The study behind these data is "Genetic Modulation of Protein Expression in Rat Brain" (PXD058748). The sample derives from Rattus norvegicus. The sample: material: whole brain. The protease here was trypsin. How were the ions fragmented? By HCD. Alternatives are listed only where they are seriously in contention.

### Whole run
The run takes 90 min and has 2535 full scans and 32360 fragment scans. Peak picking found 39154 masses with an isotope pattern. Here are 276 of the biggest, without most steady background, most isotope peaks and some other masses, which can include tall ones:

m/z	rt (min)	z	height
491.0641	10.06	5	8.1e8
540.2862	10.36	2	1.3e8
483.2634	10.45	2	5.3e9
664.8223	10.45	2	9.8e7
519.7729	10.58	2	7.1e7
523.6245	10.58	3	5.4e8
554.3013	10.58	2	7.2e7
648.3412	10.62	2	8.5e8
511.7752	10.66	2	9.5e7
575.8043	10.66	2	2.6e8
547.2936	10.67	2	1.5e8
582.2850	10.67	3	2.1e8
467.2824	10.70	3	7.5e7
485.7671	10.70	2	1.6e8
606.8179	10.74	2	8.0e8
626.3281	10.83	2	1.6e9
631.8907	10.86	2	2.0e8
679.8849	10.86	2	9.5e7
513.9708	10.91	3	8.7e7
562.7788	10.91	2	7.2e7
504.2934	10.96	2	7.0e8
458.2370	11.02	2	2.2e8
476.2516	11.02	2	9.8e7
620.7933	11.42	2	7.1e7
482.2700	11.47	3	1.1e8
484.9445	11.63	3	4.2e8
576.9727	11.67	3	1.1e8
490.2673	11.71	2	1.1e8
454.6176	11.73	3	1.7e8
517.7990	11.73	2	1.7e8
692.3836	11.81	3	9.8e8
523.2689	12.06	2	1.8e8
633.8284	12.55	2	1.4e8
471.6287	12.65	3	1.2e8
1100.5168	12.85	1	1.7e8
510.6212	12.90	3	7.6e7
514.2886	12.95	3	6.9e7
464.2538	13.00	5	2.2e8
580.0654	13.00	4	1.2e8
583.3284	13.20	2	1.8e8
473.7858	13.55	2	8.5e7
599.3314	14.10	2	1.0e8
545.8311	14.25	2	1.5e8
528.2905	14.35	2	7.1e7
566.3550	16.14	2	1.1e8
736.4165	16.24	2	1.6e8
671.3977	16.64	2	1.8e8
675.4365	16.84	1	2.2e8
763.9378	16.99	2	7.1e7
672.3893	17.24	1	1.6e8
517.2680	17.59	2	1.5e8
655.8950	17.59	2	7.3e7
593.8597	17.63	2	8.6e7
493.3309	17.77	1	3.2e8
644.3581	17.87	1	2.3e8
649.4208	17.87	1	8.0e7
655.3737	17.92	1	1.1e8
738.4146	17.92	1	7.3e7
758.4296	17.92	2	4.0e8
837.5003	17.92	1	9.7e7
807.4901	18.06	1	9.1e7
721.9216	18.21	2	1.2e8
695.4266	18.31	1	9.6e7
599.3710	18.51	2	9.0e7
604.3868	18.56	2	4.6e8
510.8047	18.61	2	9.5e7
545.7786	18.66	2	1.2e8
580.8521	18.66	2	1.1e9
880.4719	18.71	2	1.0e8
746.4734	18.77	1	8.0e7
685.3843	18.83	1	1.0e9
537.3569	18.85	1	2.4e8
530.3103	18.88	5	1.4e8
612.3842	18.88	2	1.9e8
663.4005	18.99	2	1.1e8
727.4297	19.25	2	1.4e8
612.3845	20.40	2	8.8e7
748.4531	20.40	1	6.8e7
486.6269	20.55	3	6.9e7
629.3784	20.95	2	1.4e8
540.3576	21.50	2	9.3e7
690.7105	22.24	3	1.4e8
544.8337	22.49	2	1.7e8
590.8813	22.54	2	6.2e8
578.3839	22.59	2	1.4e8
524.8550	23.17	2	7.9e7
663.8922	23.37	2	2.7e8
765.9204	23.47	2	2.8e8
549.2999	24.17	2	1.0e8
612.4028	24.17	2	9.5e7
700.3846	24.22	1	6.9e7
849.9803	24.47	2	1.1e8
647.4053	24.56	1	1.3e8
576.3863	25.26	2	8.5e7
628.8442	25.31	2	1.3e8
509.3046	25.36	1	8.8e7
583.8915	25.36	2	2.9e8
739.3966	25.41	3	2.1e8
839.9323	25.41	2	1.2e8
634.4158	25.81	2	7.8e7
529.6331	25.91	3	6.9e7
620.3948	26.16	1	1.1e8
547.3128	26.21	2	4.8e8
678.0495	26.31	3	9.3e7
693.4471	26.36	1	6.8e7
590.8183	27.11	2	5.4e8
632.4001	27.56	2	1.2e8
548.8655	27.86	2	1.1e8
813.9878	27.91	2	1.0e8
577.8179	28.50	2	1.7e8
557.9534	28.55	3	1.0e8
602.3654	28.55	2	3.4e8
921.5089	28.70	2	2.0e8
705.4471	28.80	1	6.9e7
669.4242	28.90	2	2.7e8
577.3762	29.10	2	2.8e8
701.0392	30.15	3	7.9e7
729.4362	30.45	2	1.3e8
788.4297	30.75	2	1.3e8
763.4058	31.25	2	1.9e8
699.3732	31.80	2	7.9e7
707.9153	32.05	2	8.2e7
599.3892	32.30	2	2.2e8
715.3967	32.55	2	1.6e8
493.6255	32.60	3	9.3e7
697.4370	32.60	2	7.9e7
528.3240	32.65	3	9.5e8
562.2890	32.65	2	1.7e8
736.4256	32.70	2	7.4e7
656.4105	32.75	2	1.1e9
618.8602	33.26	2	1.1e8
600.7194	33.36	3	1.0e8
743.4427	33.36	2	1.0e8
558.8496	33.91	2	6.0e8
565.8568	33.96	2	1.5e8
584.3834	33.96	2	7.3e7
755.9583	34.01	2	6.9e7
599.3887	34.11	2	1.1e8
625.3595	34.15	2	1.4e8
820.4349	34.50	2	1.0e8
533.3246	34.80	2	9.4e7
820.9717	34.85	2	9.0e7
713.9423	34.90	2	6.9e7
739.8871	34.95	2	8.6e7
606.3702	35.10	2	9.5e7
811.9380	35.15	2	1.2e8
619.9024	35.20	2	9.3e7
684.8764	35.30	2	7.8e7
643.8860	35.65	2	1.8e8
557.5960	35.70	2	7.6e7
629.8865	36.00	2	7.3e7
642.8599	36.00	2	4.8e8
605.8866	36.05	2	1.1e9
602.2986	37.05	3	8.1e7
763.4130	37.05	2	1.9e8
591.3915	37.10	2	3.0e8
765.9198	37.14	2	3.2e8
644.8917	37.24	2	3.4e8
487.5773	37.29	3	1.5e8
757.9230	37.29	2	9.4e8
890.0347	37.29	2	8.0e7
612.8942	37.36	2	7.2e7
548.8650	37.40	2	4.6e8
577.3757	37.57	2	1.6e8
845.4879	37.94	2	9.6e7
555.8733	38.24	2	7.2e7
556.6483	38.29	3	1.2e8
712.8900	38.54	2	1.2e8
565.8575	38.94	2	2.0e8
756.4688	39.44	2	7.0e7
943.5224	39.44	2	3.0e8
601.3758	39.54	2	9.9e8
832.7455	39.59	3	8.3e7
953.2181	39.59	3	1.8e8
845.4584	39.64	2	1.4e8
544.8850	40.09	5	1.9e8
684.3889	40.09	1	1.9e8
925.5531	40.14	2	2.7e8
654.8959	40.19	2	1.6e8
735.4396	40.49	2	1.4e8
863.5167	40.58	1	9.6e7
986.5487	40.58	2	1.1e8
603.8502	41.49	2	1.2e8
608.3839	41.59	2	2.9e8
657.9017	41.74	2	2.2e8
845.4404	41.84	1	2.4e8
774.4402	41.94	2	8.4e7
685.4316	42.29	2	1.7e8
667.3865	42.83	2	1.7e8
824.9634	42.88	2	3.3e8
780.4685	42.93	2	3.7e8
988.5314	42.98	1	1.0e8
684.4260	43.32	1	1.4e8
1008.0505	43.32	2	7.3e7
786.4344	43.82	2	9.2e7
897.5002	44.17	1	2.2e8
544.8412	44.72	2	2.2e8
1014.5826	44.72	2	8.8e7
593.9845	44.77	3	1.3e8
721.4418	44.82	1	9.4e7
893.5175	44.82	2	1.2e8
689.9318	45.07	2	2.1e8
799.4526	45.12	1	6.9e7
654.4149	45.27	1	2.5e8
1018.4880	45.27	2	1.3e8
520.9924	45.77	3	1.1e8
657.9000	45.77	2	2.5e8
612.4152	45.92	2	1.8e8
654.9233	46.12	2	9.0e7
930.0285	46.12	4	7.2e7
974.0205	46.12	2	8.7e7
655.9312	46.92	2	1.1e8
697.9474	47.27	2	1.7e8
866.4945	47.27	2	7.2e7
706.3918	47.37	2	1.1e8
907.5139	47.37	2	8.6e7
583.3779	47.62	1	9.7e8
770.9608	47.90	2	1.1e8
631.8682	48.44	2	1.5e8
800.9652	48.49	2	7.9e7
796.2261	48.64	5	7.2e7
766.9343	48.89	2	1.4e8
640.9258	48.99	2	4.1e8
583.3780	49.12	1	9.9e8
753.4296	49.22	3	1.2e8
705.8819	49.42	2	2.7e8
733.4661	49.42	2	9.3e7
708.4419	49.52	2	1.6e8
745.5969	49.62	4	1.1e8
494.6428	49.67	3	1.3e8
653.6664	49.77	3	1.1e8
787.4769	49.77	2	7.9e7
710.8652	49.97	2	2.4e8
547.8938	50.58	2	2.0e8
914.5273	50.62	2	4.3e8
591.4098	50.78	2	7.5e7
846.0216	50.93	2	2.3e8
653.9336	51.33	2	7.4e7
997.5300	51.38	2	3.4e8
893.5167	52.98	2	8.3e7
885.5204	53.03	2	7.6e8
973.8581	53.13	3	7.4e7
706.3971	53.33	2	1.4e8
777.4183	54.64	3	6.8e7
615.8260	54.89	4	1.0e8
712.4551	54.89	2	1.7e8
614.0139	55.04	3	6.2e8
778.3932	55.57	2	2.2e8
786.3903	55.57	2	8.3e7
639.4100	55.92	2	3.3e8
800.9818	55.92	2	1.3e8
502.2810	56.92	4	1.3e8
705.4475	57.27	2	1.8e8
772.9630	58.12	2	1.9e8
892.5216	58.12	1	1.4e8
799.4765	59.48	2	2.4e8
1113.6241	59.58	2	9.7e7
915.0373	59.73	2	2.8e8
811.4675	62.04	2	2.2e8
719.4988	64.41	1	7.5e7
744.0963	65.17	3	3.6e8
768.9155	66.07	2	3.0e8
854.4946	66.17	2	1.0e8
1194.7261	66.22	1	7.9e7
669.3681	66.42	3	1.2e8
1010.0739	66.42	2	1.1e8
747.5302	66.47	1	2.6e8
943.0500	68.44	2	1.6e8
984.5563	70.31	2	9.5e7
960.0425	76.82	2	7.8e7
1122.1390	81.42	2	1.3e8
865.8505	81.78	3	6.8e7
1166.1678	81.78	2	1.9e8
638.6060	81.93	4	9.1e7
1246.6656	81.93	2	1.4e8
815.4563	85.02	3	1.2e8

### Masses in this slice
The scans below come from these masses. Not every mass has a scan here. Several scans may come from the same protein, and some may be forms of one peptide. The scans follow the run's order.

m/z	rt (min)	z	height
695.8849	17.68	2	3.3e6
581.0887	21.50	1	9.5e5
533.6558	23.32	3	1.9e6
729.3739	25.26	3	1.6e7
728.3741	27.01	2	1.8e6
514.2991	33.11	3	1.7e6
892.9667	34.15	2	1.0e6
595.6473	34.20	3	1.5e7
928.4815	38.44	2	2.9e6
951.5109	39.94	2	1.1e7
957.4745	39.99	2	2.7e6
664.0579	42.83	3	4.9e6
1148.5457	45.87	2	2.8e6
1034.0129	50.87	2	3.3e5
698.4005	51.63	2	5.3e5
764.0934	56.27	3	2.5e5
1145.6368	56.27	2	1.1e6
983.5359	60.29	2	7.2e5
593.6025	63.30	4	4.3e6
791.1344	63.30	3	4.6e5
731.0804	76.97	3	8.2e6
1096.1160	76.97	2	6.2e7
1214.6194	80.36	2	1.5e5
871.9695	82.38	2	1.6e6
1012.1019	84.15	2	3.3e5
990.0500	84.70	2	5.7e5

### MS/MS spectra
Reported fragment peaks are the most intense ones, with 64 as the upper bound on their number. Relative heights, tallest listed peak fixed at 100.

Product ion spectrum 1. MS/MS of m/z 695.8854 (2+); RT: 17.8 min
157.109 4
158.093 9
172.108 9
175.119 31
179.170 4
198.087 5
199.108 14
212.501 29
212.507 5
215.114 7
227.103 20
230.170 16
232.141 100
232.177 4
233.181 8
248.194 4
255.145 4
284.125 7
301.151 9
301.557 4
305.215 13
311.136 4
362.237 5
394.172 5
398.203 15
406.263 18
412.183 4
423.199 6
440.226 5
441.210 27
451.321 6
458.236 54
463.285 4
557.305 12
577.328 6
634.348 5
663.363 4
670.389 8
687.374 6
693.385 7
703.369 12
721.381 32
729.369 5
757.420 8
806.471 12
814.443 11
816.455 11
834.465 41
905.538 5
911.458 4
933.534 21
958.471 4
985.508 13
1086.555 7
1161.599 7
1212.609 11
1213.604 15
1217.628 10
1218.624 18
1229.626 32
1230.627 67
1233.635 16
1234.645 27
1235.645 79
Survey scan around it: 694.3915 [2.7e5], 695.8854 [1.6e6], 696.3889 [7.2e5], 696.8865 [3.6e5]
Candidates:
* (tmtpro)-TGNGSLVPEGR, 99%
Matched peaks: 157.11 [y1-18] | 158.09 [y1-17] | 175.12 [y1] | 199.11 [int. PE-28] | 215.11 [y2-17] | 227.10 [int. PE] | 232.14 [y2] | 284.13 [int. PEG] | 305.22 [intact tag] | 406.26 [b1] | 440.23 [y4-18] | 441.21 [y4-17] | 458.24 [y4] | 463.29 [b2] | 557.31 [y5] | 577.33 [b3] | 634.35 [b4] | 670.39 [y6] | 687.37 [parent-17^2] | 693.39 [a5] | 703.37 [b5-18] | 721.38 [b5] | 757.42 [y7] | 806.47 [a6] | 814.44 [y8] | 816.46 [b6-18] | 834.47 [b6] | 905.54 [a7] | 911.46 [y9-17] | 933.53 [b7] | 985.51 [y10]

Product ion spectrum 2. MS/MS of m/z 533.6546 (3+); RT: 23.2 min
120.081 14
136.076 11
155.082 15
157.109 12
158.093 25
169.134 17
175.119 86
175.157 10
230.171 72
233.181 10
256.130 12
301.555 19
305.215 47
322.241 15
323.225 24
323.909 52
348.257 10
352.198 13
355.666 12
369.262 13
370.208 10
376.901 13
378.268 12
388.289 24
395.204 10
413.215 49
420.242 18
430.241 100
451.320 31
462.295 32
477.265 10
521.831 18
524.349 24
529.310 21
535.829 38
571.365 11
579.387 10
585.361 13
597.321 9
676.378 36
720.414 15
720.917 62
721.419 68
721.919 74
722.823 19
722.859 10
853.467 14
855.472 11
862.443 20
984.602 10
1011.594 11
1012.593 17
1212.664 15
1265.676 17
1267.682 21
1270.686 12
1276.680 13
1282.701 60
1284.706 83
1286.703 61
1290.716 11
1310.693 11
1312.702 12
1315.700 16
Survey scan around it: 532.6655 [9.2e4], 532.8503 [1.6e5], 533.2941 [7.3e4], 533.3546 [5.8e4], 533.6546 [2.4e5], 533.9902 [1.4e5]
Candidates:
* (tmtpro)-K(tmtpro)GEFVPGTR, 99%
Matched peaks: 120.08 [F immonium] | 157.11 [y1-18] | 158.09 [y1-17] | 175.12 [y1] | 256.13 [int. PGT] | 305.22 [intact tag] | 369.26 [b1^2] | 413.22 [y4-17] | 430.24 [y4] | 462.30 [b3^2] | 529.31 [y5] | 535.83 [b4^2] | 585.36 [b5^2] | 676.38 [y6] | 862.44 [y8]

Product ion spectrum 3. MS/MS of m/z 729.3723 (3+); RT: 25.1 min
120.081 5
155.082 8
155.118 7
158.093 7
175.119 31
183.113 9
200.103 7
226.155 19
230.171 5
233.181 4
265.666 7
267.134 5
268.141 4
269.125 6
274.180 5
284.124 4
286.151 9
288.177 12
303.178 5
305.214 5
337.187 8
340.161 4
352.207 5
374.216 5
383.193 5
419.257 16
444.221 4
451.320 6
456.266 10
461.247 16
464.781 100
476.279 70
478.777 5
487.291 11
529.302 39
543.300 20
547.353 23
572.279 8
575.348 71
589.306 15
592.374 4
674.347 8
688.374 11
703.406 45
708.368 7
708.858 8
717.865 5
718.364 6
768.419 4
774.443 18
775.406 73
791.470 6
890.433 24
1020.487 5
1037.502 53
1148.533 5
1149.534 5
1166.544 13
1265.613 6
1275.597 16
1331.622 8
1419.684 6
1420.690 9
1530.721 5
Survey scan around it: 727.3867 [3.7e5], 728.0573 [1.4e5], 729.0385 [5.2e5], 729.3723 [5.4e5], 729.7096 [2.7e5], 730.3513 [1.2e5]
Candidates:
* (tmtpro)-NGVQAM(ox)VEFDSVQSAQR, 90%
Matched peaks: 120.08 [F immonium] | 158.09 [y1-17] | 175.12 [y1] | 200.10 [int. QA] | 286.15 [y2-17] | 303.18 [y2] | 305.21 [intact tag] | 374.22 [y3] | 419.26 [b1] | 444.22 [y4-17] | 461.25 [y4] | 476.28 [b2] | 547.35 [a3] | 572.28 [y5-17] | 575.35 [b3] | 589.31 [y5] | 688.37 [y6] | 703.41 [b4] | 774.44 [b5] | 775.41 [y7] | 890.43 [y8] | 1037.50 [y9] | 1148.53 [y10-18] | 1149.53 [y10-18 M+1] | 1166.54 [y10] | 1265.61 [y11] | 1419.68 [y13-64] | 1420.69 [y13-64 M+1]

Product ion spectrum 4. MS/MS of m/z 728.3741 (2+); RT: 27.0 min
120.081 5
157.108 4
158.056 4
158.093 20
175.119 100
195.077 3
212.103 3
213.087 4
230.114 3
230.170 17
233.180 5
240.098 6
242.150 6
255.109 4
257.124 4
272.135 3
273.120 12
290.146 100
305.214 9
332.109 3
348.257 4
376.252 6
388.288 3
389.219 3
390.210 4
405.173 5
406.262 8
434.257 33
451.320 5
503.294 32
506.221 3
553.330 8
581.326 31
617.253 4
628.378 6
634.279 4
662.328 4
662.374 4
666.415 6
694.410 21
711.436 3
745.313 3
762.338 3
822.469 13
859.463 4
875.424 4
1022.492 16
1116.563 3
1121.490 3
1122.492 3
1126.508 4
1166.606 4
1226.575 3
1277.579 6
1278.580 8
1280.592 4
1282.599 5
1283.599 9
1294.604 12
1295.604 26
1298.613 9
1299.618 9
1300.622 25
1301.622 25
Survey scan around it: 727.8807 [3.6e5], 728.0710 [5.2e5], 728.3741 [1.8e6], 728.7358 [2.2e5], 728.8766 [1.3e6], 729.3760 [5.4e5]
Candidates:
* (tmtpro)-EFLQQTDDR, 99%
Matched peaks: 120.08 [F immonium] | 157.11 [y1-18] | 158.09 [y1-17] | 175.12 [y1] | 212.10 [int. QT-18] | 230.11 [int. QT] | 242.15 [int. LQ] | 257.12 [int. QQ] | 272.14 [y2-18] | 273.12 [y2-17] | 290.15 [y2] | 305.21 [intact tag] | 332.11 [int. TDD] | 389.22 [int. FLQ] | 405.17 [y3] | 406.26 [a1] | 434.26 [b1] | 506.22 [y4] | 553.33 [a2] | 581.33 [b2] | 617.25 [y5-17] | 634.28 [y5] | 666.42 [a3] | 694.41 [b3] | 745.31 [y6-17] | 762.34 [y6] | 822.47 [b4] | 875.42 [y7] | 1022.49 [y8] | 1166.61 [b7]
Likely interfering peptide: (tmtpro)-AK(tmtpro)EEQELQDIQSR, charge 3, m/z 728.07; its peaks: 390.21 [y3] | 503.29 [y4] | 859.46 [y7] | 1116.56 [y9]

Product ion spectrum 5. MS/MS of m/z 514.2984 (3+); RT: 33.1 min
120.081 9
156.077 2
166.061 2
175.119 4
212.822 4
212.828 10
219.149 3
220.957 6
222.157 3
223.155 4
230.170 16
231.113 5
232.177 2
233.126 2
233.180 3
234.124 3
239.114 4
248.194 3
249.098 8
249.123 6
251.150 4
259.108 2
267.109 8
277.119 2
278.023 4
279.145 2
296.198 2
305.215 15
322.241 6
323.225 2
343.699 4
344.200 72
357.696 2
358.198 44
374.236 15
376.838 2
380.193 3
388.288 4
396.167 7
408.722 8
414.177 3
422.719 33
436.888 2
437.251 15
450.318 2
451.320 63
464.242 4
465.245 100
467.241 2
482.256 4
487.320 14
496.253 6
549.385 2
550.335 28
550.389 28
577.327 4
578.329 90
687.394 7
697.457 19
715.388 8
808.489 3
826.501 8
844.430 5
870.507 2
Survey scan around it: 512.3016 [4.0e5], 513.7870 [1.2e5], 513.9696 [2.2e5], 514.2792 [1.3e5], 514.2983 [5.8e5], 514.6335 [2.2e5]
Candidates:
* (tmtpro)-C(cam)LHEFVK(tmtpro), 99%
Matched peaks: 120.08 [F immonium] | 223.16 [int. LH-28] | 239.11 [int. HE-28] | 249.10 [int. HE-18] | 249.12 [int. EF-28] | 251.15 [int. LH] | 259.11 [int. EF-18] | 267.11 [int. HE] | 277.12 [int. EF] | 305.22 [intact tag] | 358.20 [b3^2] | 380.19 [int. LHE] | 396.17 [int. HEF-18] | 414.18 [int. HEF] | 422.72 [b4^2] | 437.25 [a1] | 451.32 [y1] | 465.25 [b1] | 496.25 [b5^2] | 550.34 [a2] | 550.39 [y2] | 578.33 [b2] | 687.39 [a3] | 697.46 [y3] | 715.39 [b3] | 808.49 [y4-18] | 826.50 [y4] | 844.43 [b4]

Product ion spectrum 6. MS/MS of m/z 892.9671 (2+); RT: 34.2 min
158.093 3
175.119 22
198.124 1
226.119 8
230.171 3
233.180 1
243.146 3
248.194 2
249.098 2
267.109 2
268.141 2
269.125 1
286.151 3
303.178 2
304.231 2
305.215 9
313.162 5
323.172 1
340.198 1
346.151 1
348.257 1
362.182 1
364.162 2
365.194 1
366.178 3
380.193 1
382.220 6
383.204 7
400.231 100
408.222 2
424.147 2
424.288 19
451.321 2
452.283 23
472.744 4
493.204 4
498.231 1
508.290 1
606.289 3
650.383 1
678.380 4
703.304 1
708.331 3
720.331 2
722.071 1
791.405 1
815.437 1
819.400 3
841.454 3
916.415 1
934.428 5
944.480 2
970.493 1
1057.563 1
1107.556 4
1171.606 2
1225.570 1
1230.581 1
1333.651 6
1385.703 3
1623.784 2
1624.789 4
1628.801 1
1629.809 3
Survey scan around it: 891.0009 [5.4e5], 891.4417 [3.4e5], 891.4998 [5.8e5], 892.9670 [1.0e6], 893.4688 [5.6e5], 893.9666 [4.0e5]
Candidates:
* (tmtpro)-FPEHELNVDPQR, 99%
Matched peaks: 158.09 [y1-17] | 175.12 [y1] | 198.12 [int. PQ-28] | 226.12 [int. PQ] | 249.10 [int. EH-18] | 267.11 [int. EH] | 286.15 [y2-17] | 303.18 [y2] | 305.22 [intact tag] | 346.15 [int. PEH-18] | 362.18 [int. HEL-18] | 364.16 [int. PEH] | 380.19 [int. HEL] | 382.22 [y3-18] | 383.20 [y3-17] | 400.23 [y3] | 424.29 [a1] | 452.28 [b1] | 493.20 [int. PEHE] | 498.23 [y4-17] | 606.29 [int. PEHEL] | 650.38 [a3] | 678.38 [b3] | 720.33 [int. PEHELN] | 815.44 [b4] | 841.45 [y7] | 944.48 [b5] | 970.49 [y8] | 1057.56 [b6] | 1107.56 [y9] | 1171.61 [b7] | 1333.65 [y11] | 1385.70 [b9]

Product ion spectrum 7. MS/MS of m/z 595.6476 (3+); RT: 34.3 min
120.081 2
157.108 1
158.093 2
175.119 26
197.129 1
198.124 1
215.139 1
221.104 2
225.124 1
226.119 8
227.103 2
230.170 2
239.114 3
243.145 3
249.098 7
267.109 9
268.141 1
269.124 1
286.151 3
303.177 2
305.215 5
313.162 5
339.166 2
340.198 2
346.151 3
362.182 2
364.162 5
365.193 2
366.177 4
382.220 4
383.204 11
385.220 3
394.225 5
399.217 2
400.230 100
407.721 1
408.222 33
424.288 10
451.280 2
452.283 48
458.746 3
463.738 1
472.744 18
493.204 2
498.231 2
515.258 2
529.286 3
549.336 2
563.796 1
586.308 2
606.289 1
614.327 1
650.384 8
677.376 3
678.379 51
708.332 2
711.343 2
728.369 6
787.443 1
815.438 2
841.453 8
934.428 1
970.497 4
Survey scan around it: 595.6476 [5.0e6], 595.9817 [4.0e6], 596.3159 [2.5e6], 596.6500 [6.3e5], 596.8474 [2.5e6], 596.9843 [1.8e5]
The same neutral mass as scan 6, at another charge and at about the same time. The peaks in common include scan 6's b1, b3, b4, y1, y2, y3, y7 and y8.
Candidates:
* (tmtpro)-FPEHELNVDPQR, 99%
Matched peaks: 120.08 [F immonium] | 157.11 [y1-18] | 158.09 [y1-17] | 175.12 [y1] | 198.12 [int. PQ-28] | 226.12 [int. PQ] | 227.10 [int. PE] | 239.11 [int. EH-28] | 249.10 [int. EH-18] | 267.11 [int. EH] | 286.15 [y2-17] | 303.18 [y2] | 305.22 [intact tag] | 346.15 [int. PEH-18] | 364.16 [int. PEH] | 382.22 [y3-18] | 383.20 [y3-17] | 399.22 [b4-18^2] | 400.23 [y3] | 408.22 [b4^2] | 424.29 [a1] | 452.28 [b1] | 463.74 [b5-18^2] | 472.74 [b5^2] | 493.20 [int. PEHE] | 498.23 [y4-17] | 515.26 [y4] | 529.29 [b6^2] | 549.34 [b2] | 586.31 [b7^2] | 606.29 [int. PEHEL] | 614.33 [y5] | 650.38 [a3] | 678.38 [b3] | 711.34 [y6-17] | 728.37 [y6] | 787.44 [a4] | 815.44 [b4] | 841.45 [y7] | 970.50 [y8]

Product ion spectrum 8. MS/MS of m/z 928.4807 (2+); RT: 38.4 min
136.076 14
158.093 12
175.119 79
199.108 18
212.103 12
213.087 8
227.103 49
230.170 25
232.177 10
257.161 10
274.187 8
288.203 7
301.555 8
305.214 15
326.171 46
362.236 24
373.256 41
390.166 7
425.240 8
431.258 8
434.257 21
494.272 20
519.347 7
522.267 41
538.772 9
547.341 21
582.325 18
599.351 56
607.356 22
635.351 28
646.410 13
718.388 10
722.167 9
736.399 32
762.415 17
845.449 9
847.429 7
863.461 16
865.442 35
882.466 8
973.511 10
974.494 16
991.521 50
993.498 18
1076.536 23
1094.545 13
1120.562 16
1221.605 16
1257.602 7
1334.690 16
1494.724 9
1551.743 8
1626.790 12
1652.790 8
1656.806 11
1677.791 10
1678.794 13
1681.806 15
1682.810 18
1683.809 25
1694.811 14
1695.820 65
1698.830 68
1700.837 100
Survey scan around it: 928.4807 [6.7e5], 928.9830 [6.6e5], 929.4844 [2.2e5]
Candidates:
* (tmtpro)-GC(cam)LTEQTYPEVVR, 99%
Matched peaks: 136.08 [Y immonium] | 158.09 [y1-17] | 175.12 [y1] | 199.11 [int. PE-28] | 227.10 [int. PE] | 257.16 [y2-17] | 274.19 [y2] | 305.21 [intact tag] | 326.17 [int. PEV] | 362.24 [b1] | 373.26 [y3] | 390.17 [int. YPE] | 425.24 [int. PEVV] | 494.27 [a2] | 522.27 [b2] | 582.33 [y5-17] | 599.35 [y5] | 607.36 [a3] | 635.35 [b3] | 718.39 [b4-18] | 736.40 [b4] | 762.42 [y6] | 845.45 [y7-18] | 847.43 [b5-18] | 863.46 [y7] | 865.44 [b5] | 973.51 [y8-18] | 974.49 [y8-17] | 991.52 [y8] | 993.50 [b6] | 1076.54 [b7-18] | 1094.55 [b7] | 1120.56 [y9] | 1221.61 [y10] | 1257.60 [b8] | 1334.69 [y11] | 1494.72 [y12]

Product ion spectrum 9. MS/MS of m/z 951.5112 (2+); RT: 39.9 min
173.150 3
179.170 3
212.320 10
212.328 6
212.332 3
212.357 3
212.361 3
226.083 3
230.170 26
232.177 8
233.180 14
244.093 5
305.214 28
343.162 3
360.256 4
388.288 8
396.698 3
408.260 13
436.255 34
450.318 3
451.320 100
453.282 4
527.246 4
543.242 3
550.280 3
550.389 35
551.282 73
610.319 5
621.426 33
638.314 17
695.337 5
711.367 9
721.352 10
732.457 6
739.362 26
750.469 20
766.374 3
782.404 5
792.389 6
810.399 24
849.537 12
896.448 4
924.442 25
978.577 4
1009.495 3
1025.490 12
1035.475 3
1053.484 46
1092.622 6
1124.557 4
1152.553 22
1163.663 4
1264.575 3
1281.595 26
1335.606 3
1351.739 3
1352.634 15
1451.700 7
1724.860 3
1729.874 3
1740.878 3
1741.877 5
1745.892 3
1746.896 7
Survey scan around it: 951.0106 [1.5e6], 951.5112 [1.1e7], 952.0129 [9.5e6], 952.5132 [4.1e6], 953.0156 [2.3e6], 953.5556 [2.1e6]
Candidates:
* (tmtpro)-MDSTANEVEAVK(tmtpro), 99%
Matched peaks: 226.08 [int. NE-18] | 244.09 [int. NE] | 305.21 [intact tag] | 343.16 [int. NEV] | 408.26 [a1] | 436.26 [b1] | 451.32 [y1] | 550.39 [y2] | 551.28 [b2] | 610.32 [a3] | 621.43 [y3] | 638.31 [b3] | 711.37 [a4] | 721.35 [b4-18] | 732.46 [y4-18] | 739.36 [b4] | 750.47 [y4] | 782.40 [a5] | 792.39 [b5-18] | 810.40 [b5] | 849.54 [y5] | 896.45 [a6] | 924.44 [b6] | 978.58 [y6] | 1025.49 [a7] | 1035.48 [b7-18] | 1053.48 [b7] | 1092.62 [y7] | 1124.56 [a8] | 1152.55 [b8] | 1163.66 [y8] | 1264.58 [b9-17] | 1281.60 [b9] | 1335.61 [b10-17] | 1351.74 [y10] | 1352.63 [b10] | 1451.70 [b11]

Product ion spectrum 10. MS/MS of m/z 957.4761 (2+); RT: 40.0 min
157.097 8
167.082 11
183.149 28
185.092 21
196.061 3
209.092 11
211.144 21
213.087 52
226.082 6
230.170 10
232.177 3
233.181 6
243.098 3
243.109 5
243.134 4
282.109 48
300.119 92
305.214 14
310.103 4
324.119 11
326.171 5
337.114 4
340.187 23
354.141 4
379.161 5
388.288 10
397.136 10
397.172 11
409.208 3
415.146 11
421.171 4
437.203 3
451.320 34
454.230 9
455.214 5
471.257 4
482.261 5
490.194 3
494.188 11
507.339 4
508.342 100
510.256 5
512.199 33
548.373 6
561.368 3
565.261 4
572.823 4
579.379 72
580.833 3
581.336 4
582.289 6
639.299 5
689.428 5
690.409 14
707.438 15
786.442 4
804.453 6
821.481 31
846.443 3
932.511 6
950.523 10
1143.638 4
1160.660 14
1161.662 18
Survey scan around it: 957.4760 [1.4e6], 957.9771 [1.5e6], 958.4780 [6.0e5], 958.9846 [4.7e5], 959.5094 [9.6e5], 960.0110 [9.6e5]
Candidates:
* (ac)-AEPDPSDPLENQAGK(tmtpro), 99%
Matched peaks: 243.10 [b2] | 282.11 [int. DPS-18] | 300.12 [int. DPS] | 305.21 [intact tag] | 326.17 [int. DPL] | 340.19 [int. PLE] | 397.17 [int. PDPS] | 415.15 [int. DPSD] | 451.32 [y1] | 454.23 [int. PLEN] | 455.21 [int. DPLE] | 508.34 [y2] | 510.26 [int. PSDPL] | 512.20 [int. PDPSD] | 561.37 [y3-18] | 579.38 [y3] | 580.83 [y8^2] | 581.34 [y8^2 M+1] | 582.29 [int. PLENQ] | 639.30 [int. PSDPLE] | 689.43 [y4-18] | 690.41 [y4-17] | 707.44 [y4] | 804.45 [y5-17] | 821.48 [y5] | 932.51 [y6-18] | 950.52 [y6] | 1143.64 [y8-17] | 1160.66 [y8] | 1161.66 [y8 M+1]

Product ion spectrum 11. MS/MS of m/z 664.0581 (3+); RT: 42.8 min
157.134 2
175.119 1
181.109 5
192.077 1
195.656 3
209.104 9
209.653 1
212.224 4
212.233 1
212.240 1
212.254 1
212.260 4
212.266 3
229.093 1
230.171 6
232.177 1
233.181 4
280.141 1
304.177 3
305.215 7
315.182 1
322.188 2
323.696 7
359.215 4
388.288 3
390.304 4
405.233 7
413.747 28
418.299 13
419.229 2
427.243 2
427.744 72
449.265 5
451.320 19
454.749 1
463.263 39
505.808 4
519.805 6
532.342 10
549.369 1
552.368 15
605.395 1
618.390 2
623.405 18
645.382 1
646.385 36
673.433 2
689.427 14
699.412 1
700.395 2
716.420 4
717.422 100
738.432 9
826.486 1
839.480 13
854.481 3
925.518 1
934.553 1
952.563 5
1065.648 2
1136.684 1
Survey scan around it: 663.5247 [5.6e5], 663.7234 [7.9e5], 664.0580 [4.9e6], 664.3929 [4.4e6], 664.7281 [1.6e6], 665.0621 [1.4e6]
Candidates:
* (tmtpro)-AEPPRPLAHLC(cam)RLR, 90%
Matched peaks: 175.12 [y1] | 181.11 [int. AH-28] | 209.10 [int. AH] | 305.22 [intact tag] | 322.19 [int. LAH] | 359.22 [y5^2] | 419.23 [y6-17^2] | 427.74 [y6^2] | 454.75 [y7-17^2] | 463.26 [y7^2] | 519.81 [y8^2] | 646.39 [y10^2] | 700.40 [y5-17] | 717.42 [y5] | 854.48 [y6] | 925.52 [y7] | 934.55 [b6-18] | 952.56 [b6] | 1065.65 [b7] | 1136.68 [b8]

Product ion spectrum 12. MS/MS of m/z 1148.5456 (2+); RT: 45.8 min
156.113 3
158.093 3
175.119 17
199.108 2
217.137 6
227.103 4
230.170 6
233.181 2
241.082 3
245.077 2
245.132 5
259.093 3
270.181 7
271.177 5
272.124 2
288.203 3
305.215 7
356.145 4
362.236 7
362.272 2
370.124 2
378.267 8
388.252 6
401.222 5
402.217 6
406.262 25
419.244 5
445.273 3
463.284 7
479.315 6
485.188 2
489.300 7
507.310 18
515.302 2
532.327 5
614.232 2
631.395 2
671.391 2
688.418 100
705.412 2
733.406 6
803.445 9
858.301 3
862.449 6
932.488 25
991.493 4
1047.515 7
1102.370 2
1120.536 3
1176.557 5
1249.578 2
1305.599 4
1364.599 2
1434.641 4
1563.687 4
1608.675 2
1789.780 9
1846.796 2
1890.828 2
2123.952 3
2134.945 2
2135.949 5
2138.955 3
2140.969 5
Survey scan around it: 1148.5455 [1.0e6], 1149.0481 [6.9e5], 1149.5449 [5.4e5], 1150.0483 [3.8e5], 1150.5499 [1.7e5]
Candidates:
* (tmtpro)-TTPEEEEEDEDGVIMIR, 99%
Matched peaks: 158.09 [y1-17] | 175.12 [y1] | 199.11 [int. TP] | 217.14 [int. IM-28] | 227.10 [int. PE] | 241.08 [int. EE-18] | 245.08 [int. ED] | 245.13 [int. IM] | 259.09 [int. EE] | 270.18 [int. GVI] | 271.18 [y2-17] | 272.12 [int. DGV] | 288.20 [y2] | 305.22 [intact tag] | 356.15 [int. PEE] | 378.27 [a1] | 401.22 [int. GVIM] | 402.22 [y3-17] | 406.26 [b1] | 419.24 [y3] | 479.32 [a2] | 485.19 [int. PEEE] | 489.30 [b2-18] | 507.31 [b2] | 515.30 [y4-17] | 532.33 [y4] | 614.23 [int. PEEEE] | 631.40 [y5] | 671.39 [y6-17] | 688.42 [y6] | 705.41 [a4] | 733.41 [b4] | 803.45 [y7] | 862.45 [b5] | 932.49 [y8] | 991.49 [b6] | 1047.52 [y9] | 1120.54 [b7] | 1176.56 [y10] | 1249.58 [b8] | 1305.60 [y11] | 1364.60 [b9] | 1434.64 [y12] | 1563.69 [y13] | 1608.68 [b11] | 1789.78 [y15] | 1890.83 [y16]

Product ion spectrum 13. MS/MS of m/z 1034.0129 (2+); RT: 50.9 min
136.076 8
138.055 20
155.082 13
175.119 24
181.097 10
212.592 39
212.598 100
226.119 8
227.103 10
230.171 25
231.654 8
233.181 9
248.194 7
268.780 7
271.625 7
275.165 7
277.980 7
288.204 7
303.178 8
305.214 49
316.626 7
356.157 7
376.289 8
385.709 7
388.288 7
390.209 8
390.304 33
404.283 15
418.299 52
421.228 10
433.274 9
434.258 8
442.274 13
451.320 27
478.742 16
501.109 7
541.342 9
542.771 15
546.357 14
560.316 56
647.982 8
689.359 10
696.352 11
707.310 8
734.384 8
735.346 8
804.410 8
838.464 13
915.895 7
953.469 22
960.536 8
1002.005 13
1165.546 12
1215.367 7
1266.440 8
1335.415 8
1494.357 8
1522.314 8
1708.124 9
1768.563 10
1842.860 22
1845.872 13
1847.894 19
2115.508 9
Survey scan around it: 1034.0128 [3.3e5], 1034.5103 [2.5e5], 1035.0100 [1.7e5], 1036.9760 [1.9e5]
Candidates:
* (tmtpro)-IQYEM(ox)EYTEGISQR, 90%
Matched peaks: 136.08 [Y immonium] | 175.12 [y1] | 303.18 [y2] | 305.21 [intact tag] | 390.21 [y3] | 390.30 [a1] | 418.30 [b1] | 546.36 [b2] | 560.32 [y5] | 689.36 [y6] | 838.46 [b4] | 953.47 [y8] | 1002.01 [parent-64^2] | 1165.55 [y10-64]

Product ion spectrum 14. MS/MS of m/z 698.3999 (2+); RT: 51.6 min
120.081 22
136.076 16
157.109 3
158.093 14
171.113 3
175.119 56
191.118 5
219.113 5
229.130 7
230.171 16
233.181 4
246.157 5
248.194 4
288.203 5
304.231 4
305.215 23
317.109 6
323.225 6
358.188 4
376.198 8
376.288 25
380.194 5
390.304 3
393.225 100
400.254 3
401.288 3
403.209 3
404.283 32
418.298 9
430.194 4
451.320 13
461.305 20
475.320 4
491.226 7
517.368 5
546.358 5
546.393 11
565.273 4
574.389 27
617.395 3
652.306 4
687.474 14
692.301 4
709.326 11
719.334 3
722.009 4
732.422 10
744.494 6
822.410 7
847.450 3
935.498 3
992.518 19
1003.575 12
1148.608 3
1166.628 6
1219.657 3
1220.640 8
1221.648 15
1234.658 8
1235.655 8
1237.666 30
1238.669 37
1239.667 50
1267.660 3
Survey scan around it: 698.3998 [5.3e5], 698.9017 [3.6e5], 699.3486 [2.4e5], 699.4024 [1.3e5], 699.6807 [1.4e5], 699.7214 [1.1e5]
Candidates:
* (tmtpro)-VGILGSGDFAR, 99%
Matched peaks: 120.08 [F immonium] | 157.11 [y1-18] | 158.09 [y1-17] | 171.11 [int. GI] | 175.12 [y1] | 191.12 [int. FA-28] | 219.11 [int. FA] | 229.13 [y2-17] | 246.16 [y2] | 305.22 [intact tag] | 317.11 [int. GSGD] | 376.20 [y3-17] | 376.29 [a1] | 393.23 [y3] | 404.28 [b1] | 461.31 [b2] | 491.23 [y4-17] | 546.39 [a3] | 565.27 [y5] | 574.39 [b3] | 652.31 [y6] | 687.47 [b4] | 692.30 [y7-17] | 709.33 [y7] | 744.49 [b5] | 822.41 [y8] | 935.50 [y9] | 992.52 [y10] | 1003.58 [b8]

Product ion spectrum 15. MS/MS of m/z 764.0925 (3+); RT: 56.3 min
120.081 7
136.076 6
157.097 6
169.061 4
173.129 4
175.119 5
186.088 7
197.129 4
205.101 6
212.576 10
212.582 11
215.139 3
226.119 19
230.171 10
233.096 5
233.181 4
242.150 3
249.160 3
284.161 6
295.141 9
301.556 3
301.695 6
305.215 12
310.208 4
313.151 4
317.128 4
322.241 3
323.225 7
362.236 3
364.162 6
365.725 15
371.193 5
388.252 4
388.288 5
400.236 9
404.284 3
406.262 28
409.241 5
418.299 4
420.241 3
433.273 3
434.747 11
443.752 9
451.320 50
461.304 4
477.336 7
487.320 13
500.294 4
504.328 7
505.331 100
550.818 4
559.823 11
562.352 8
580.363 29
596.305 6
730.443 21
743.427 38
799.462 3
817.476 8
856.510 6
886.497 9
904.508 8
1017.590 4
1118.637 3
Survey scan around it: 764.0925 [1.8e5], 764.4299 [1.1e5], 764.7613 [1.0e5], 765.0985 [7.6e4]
Candidates:
* (tmtpro)-TVPQSSLTMGQLYEK(tmtpro), 99%
Matched peaks: 136.08 [Y immonium] | 186.09 [int. GQ] | 197.13 [int. VP] | 205.10 [int. TM-28] | 215.14 [int. LT] | 226.12 [int. PQ] | 233.10 [int. TM] | 242.15 [int. QL] | 295.14 [int. PQS-18] | 305.22 [intact tag] | 313.15 [int. PQS] | 317.13 [int. MGQ] | 406.26 [b1] | 420.24 [y4-17^2] | 451.32 [y1] | 477.34 [a2] | 487.32 [b2-18] | 505.33 [b2] | 562.35 [y2-18] | 580.36 [y2] | 730.44 [b4] | 743.43 [y3] | 799.46 [b5-18] | 817.48 [b5] | 856.51 [y4] | 886.50 [b6-18] | 904.51 [b6] | 1017.59 [b7] | 1118.64 [b8]

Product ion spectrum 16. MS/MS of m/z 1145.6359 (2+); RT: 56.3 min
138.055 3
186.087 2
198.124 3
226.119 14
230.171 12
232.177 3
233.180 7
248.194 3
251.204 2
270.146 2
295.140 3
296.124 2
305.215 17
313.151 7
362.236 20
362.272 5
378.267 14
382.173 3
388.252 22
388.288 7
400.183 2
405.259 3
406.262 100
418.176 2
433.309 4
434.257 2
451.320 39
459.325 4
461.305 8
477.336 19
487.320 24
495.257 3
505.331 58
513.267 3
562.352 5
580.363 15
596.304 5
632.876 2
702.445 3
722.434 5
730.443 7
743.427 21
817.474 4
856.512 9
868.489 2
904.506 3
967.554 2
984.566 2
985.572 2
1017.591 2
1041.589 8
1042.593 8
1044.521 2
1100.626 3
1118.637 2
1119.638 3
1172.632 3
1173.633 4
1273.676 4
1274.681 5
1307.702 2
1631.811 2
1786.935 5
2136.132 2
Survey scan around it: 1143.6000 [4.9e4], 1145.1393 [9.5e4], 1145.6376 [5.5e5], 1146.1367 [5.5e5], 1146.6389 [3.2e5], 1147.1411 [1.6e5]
Same neutral mass as scan 15, in a different charge state and at about the same time. Recurring here: scan 15's b5, b6, b7, b8, y1, y2, y3 and y4.
Candidates:
* (tmtpro)-TVPQSSLTMGQLYEK(tmtpro), 99%
Matched peaks: 186.09 [int. GQ] | 198.12 [int. PQ-28] | 226.12 [int. PQ] | 295.14 [int. PQS-18] | 305.22 [intact tag] | 313.15 [int. PQS] | 378.27 [a1] | 400.18 [int. PQSS] | 406.26 [b1] | 418.18 [int. TMGQ] | 433.31 [y1-18] | 451.32 [y1] | 477.34 [a2] | 487.32 [b2-18] | 505.33 [b2] | 513.27 [int. PQSSL] | 562.35 [y2-18] | 580.36 [y2] | 702.45 [a4] | 730.44 [b4] | 743.43 [y3] | 817.47 [b5] | 856.51 [y4] | 904.51 [b6] | 984.57 [y5] | 985.57 [y5 M+1] | 1017.59 [b7] | 1041.59 [y6] | 1042.59 [y6 M+1] | 1100.63 [b8-18] | 1118.64 [b8] | 1172.63 [y7] | 1173.63 [y7 M+1] | 1273.68 [y8] | 1274.68 [y8 M+1]

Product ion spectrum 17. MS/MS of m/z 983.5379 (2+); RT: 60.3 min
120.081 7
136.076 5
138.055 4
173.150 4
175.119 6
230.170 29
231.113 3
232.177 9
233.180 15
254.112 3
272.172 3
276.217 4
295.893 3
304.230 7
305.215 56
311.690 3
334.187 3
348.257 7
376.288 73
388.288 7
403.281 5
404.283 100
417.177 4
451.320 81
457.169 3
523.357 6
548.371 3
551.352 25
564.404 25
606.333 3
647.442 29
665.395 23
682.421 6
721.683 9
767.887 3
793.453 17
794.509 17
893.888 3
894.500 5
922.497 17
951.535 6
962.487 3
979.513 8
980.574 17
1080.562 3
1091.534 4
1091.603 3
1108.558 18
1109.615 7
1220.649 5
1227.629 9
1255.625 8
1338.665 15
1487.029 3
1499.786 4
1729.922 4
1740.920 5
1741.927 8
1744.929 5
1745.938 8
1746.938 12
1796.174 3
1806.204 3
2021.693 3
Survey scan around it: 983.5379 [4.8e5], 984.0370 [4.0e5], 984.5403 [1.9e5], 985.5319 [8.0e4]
Candidates:
* (tmtpro)-VFNQEGEFM(ox)LK(tmtpro), 99%
Matched peaks: 120.08 [F immonium] | 305.22 [intact tag] | 376.29 [a1] | 404.28 [b1] | 451.32 [y1] | 523.36 [a2] | 551.35 [b2] | 564.40 [y2] | 647.44 [y3-64] | 665.40 [b3] | 793.45 [b4] | 794.51 [y4-64] | 894.50 [a5] | 922.50 [b5] | 951.54 [parent-64^2] | 962.49 [b6-17] | 979.51 [b6] | 980.57 [y6-64] | 1080.56 [a7] | 1091.53 [b7-17] | 1108.56 [b7] | 1109.62 [y7-64] | 1227.63 [a8] | 1255.63 [b8] | 1338.67 [b9-64]

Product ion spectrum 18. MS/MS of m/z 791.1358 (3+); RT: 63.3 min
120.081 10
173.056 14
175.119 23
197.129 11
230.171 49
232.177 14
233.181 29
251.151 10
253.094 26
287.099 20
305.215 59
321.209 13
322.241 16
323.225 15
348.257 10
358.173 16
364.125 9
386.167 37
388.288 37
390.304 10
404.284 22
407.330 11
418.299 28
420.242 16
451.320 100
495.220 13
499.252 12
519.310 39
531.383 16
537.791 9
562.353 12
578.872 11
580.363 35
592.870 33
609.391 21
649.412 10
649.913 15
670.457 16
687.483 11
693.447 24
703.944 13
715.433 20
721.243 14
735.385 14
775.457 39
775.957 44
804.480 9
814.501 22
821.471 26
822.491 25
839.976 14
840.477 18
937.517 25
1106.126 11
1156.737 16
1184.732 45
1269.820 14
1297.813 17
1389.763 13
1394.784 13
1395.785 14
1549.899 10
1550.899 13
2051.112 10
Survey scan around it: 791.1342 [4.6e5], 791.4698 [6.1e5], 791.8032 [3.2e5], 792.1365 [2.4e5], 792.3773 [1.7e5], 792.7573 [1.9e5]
Candidates:
* (tmtpro)-LLRPSLAELHDELEK(tmtpro), 99%
Matched peaks: 305.22 [intact tag] | 390.30 [a1] | 418.30 [b1] | 451.32 [y1] | 495.22 [int. ELHD] | 531.38 [b2] | 537.79 [y6^2] | 562.35 [y2-18] | 580.36 [y2] | 592.87 [b8^2] | 649.41 [b9^2] | 649.91 [b9^2 M+1] | 670.46 [b3-17] | 687.48 [b3] | 693.45 [y3] | 775.46 [b11^2] | 775.96 [b11^2 M+1] | 804.48 [y4-18] | 822.49 [y4] | 839.98 [b12^2] | 840.48 [b12^2 M+1] | 937.52 [y5] | 1156.74 [a8] | 1184.73 [b8] | 1269.82 [a9] | 1297.81 [b9] | 1549.90 [b11] | 1550.90 [b11 M+1]

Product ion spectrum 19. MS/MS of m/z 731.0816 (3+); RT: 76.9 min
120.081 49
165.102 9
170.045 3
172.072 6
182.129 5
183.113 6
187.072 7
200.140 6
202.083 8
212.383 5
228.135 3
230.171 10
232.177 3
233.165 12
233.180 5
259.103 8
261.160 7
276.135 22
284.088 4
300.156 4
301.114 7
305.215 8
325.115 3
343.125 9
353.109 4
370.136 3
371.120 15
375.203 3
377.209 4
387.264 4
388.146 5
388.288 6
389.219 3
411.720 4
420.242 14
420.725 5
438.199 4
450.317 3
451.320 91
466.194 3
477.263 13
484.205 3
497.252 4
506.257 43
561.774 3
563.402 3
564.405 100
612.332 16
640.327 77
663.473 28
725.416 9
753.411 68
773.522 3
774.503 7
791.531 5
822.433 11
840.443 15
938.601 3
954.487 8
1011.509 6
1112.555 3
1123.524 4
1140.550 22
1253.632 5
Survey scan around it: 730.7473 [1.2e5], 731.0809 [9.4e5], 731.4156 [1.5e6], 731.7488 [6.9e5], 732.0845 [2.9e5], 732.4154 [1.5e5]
Candidates:
* (tmtpro)-DGYISNGELFQVLK(tmtpro), 99%
Matched peaks: 120.08 [F immonium] | 172.07 [int. NG] | 187.07 [int. GE] | 200.14 [int. QV-28] | 202.08 [int. SN] | 228.14 [int. QV] | 233.17 [int. LF-28] | 259.10 [int. SNG] | 261.16 [int. LF] | 276.14 [int. FQ] | 300.16 [int. GEL] | 301.11 [int. NGE] | 305.22 [intact tag] | 375.20 [int. FQV] | 388.15 [int. SNGE] | 389.22 [int. LFQ] | 420.24 [b1] | 451.32 [y1] | 477.26 [b2] | 564.41 [y2] | 612.33 [a3] | 640.33 [b3] | 663.47 [y3] | 725.42 [a4] | 753.41 [b4] | 773.52 [y4-18] | 774.50 [y4-17] | 791.53 [y4] | 822.43 [b5-18] | 840.44 [b5] | 938.60 [y5] | 954.49 [b6] | 1011.51 [b7] | 1112.56 [a8] | 1123.52 [b8-17] | 1140.55 [b8] | 1253.63 [b9]

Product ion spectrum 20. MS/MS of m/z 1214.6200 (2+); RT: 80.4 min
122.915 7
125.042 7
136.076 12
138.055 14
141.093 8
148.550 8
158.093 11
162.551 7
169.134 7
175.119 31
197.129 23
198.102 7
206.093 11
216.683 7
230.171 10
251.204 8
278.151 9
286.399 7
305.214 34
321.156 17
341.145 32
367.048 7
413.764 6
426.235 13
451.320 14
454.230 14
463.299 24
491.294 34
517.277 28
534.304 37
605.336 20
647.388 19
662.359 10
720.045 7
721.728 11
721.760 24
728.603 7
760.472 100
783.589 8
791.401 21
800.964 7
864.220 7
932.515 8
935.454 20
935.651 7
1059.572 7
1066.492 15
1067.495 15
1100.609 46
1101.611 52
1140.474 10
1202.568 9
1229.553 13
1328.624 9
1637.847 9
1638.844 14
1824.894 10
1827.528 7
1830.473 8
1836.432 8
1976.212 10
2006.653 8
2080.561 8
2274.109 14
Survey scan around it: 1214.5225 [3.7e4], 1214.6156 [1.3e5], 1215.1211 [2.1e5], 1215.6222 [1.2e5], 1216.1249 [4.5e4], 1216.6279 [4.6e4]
Candidates:
* (tmtpro)-WNGEGSMYVPQDLLPVYR, 99%
Matched peaks: 136.08 [Y immonium] | 158.09 [y1-17] | 169.13 [int. VP-28] | 175.12 [y1] | 197.13 [int. VP] | 305.21 [intact tag] | 321.16 [y2-17] | 341.15 [int. PQD] | 454.23 [int. PQDL] | 463.30 [a1] | 491.29 [b1] | 517.28 [y4-17] | 534.30 [y4] | 605.34 [b2] | 647.39 [y5] | 662.36 [b3] | 760.47 [y6] | 791.40 [b4] | 935.45 [b6] | 1066.49 [b7] | 1067.50 [b7 M+1] | 1100.61 [y9] | 1101.61 [y9 M+1] | 1229.55 [b8] | 1328.62 [b9] | 1637.85 [y14] | 1638.84 [y14 M+1]

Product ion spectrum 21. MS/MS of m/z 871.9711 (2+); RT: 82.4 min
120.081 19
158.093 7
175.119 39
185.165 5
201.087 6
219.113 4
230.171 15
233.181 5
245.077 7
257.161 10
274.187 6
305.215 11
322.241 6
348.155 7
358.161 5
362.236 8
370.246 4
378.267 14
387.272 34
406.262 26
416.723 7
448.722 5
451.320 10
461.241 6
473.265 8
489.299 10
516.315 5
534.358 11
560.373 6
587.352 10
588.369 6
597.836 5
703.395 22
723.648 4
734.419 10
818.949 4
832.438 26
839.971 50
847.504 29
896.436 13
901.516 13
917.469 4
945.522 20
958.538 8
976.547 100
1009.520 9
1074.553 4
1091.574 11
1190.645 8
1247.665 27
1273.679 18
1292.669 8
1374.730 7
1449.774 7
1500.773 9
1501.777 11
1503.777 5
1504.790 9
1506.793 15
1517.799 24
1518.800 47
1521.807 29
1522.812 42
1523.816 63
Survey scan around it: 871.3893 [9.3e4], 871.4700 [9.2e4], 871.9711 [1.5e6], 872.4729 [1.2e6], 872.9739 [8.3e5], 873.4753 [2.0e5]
Candidates:
* (tmtpro)-TM(ox)VDELFAEIVR, 99%
Matched peaks: 120.08 [F immonium] | 158.09 [y1-17] | 175.12 [y1] | 257.16 [y2-17] | 274.19 [y2] | 305.22 [intact tag] | 348.16 [int. FAE] | 358.16 [int. DEL] | 370.25 [y3-17] | 378.27 [a1] | 387.27 [y3] | 406.26 [b1] | 461.24 [int. ELFA] | 489.30 [b2-64] | 516.32 [y4] | 587.35 [y5] | 588.37 [b3-64] | 703.40 [b4-64] | 734.42 [y6] | 832.44 [b5-64] | 839.97 [parent-64^2] | 847.50 [y7] | 896.44 [b5] | 945.52 [b6-64] | 958.54 [y8-18] | 976.55 [y8] | 1009.52 [b6] | 1074.55 [y9-17] | 1091.57 [y9] | 1190.65 [y10] | 1273.68 [y11-64] | 1292.67 [b9-64]

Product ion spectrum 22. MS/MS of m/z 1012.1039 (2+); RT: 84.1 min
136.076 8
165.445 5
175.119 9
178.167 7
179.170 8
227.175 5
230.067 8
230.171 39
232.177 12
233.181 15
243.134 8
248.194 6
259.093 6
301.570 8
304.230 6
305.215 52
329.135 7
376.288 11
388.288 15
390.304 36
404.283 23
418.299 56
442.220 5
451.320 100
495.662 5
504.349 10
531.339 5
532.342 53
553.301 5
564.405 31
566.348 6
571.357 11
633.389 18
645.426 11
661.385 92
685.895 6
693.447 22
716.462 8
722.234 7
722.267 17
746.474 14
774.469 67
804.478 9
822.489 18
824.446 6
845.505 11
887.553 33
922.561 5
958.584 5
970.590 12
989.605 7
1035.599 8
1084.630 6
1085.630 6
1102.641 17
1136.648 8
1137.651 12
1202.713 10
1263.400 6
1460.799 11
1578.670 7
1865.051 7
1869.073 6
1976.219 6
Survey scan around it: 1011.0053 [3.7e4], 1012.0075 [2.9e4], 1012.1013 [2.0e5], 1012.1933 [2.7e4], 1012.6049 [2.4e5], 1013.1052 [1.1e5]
Candidates:
* (tmtpro)-LNELLTNVEELK(tmtpro), 99%
Matched peaks: 227.18 [int. LL] | 243.13 [int. EL] | 259.09 [int. EE] | 305.22 [intact tag] | 390.30 [a1] | 418.30 [b1] | 451.32 [y1] | 504.35 [a2] | 532.34 [b2] | 564.41 [y2] | 633.39 [a3] | 661.39 [b3] | 693.45 [y3] | 746.47 [a4] | 774.47 [b4] | 804.48 [y4-18] | 822.49 [y4] | 887.55 [b5] | 970.59 [b6-18] | 1035.60 [y6] | 1084.63 [b7-18] | 1085.63 [b7-18 M+1] | 1102.64 [b7] | 1136.65 [y7]

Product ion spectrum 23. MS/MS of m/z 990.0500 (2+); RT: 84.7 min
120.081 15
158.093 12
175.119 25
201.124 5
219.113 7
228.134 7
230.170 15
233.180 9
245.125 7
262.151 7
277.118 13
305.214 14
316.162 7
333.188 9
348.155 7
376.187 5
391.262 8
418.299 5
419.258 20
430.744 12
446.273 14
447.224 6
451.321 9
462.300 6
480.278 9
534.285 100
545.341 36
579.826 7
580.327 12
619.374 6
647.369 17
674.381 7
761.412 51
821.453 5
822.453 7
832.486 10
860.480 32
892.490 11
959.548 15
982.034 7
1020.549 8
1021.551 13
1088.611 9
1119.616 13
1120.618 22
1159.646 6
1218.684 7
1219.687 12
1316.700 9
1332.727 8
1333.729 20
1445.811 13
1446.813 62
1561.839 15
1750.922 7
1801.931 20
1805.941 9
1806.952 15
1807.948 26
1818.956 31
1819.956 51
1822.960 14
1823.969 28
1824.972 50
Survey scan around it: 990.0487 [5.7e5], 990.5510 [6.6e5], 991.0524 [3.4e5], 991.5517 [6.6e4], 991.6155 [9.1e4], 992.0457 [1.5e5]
Candidates:
* (tmtpro)-NDINVVQAFEVLASR, 99%
Matched peaks: 120.08 [F immonium] | 158.09 [y1-17] | 175.12 [y1] | 219.11 [int. AF] | 228.13 [int. IN] | 245.13 [y2-17] | 262.15 [y2] | 277.12 [int. FE] | 305.21 [intact tag] | 316.16 [y3-17] | 333.19 [y3] | 348.16 [int. AFE] | 376.19 [int. FEV] | 391.26 [a1] | 419.26 [b1] | 446.27 [y4] | 447.22 [int. AFEV] | 534.29 [b2] | 545.34 [y5] | 619.37 [a3] | 647.37 [b3] | 674.38 [y6] | 761.41 [b4] | 821.45 [y7] | 832.49 [a5] | 860.48 [b5] | 892.49 [y8] | 959.55 [b6] | 1020.55 [y9] | 1119.62 [y10] | 1218.68 [y11] | 1332.73 [y12] | 1445.81 [y13]

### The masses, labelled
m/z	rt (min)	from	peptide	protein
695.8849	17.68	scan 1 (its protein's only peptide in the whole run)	(tmtpro)-TGNGSLVPEGR	Camk2g (rests on one peptide)
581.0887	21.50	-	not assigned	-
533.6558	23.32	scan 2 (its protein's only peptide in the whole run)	(tmtpro)-K(tmtpro)GEFVPGTR	Nova1 (rests on one peptide)
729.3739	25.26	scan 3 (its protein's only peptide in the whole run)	(tmtpro)-NGVQAM(ox)VEFDSVQSAQR	Hnrnpl (rests on one peptide)
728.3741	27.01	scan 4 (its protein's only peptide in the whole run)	(tmtpro)-EFLQQTDDR	Traf7 (rests on one peptide)
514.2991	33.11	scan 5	(tmtpro)-C(cam)LHEFVK(tmtpro)	Sh3glb2
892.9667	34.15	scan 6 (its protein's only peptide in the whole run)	(tmtpro)-FPEHELNVDPQR	Hyou1 (rests on one peptide)
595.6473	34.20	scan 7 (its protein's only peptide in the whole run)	(tmtpro)-FPEHELNVDPQR	Hyou1 (rests on one peptide)
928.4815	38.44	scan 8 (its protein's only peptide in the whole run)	(tmtpro)-GC(cam)LTEQTYPEVVR	Ppp2r5e (rests on one peptide)
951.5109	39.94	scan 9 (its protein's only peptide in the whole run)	(tmtpro)-MDSTANEVEAVK(tmtpro)	P4hb (rests on one peptide)
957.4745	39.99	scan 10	(ac)-AEPDPSDPLENQAGK(tmtpro)	Sirt2
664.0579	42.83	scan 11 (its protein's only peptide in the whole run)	(tmtpro)-AEPPRPLAHLC(cam)RLR	Asb2 (rests on one peptide)
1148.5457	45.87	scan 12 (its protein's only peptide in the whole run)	(tmtpro)-TTPEEEEEDEDGVIMIR	Slc9a1 (rests on one peptide)
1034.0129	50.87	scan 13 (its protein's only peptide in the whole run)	(tmtpro)-IQYEM(ox)EYTEGISQR	Mff (rests on one peptide)
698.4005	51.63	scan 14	(tmtpro)-VGILGSGDFAR	Steap3
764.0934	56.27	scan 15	(tmtpro)-TVPQSSLTMGQLYEK(tmtpro)	Gabarapl2
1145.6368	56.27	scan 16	(tmtpro)-TVPQSSLTMGQLYEK(tmtpro)	Gabarapl2
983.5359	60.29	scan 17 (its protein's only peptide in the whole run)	(tmtpro)-VFNQEGEFM(ox)LK(tmtpro)	Trim2 (rests on one peptide)
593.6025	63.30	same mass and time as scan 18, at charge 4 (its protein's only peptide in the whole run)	(tmtpro)-LLRPSLAELHDELEK(tmtpro)	Slc12a2 (rests on one peptide)
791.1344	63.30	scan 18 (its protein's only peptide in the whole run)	(tmtpro)-LLRPSLAELHDELEK(tmtpro)	Slc12a2 (rests on one peptide)
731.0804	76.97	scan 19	(tmtpro)-DGYISNGELFQVLK(tmtpro)	Ppp3r1
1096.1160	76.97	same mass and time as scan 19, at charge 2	(tmtpro)-DGYISNGELFQVLK(tmtpro)	Ppp3r1
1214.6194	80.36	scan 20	(tmtpro)-WNGEGSMYVPQDLLPVYR	Pdxk
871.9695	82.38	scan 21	(tmtpro)-TM(ox)VDELFAEIVR	Rap2a
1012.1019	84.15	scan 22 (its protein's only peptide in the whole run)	(tmtpro)-LNELLTNVEELK(tmtpro)	Rmdn2 (rests on one peptide)
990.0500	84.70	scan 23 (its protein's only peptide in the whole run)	(tmtpro)-NDINVVQAFEVLASR	Rab7b (rests on one peptide)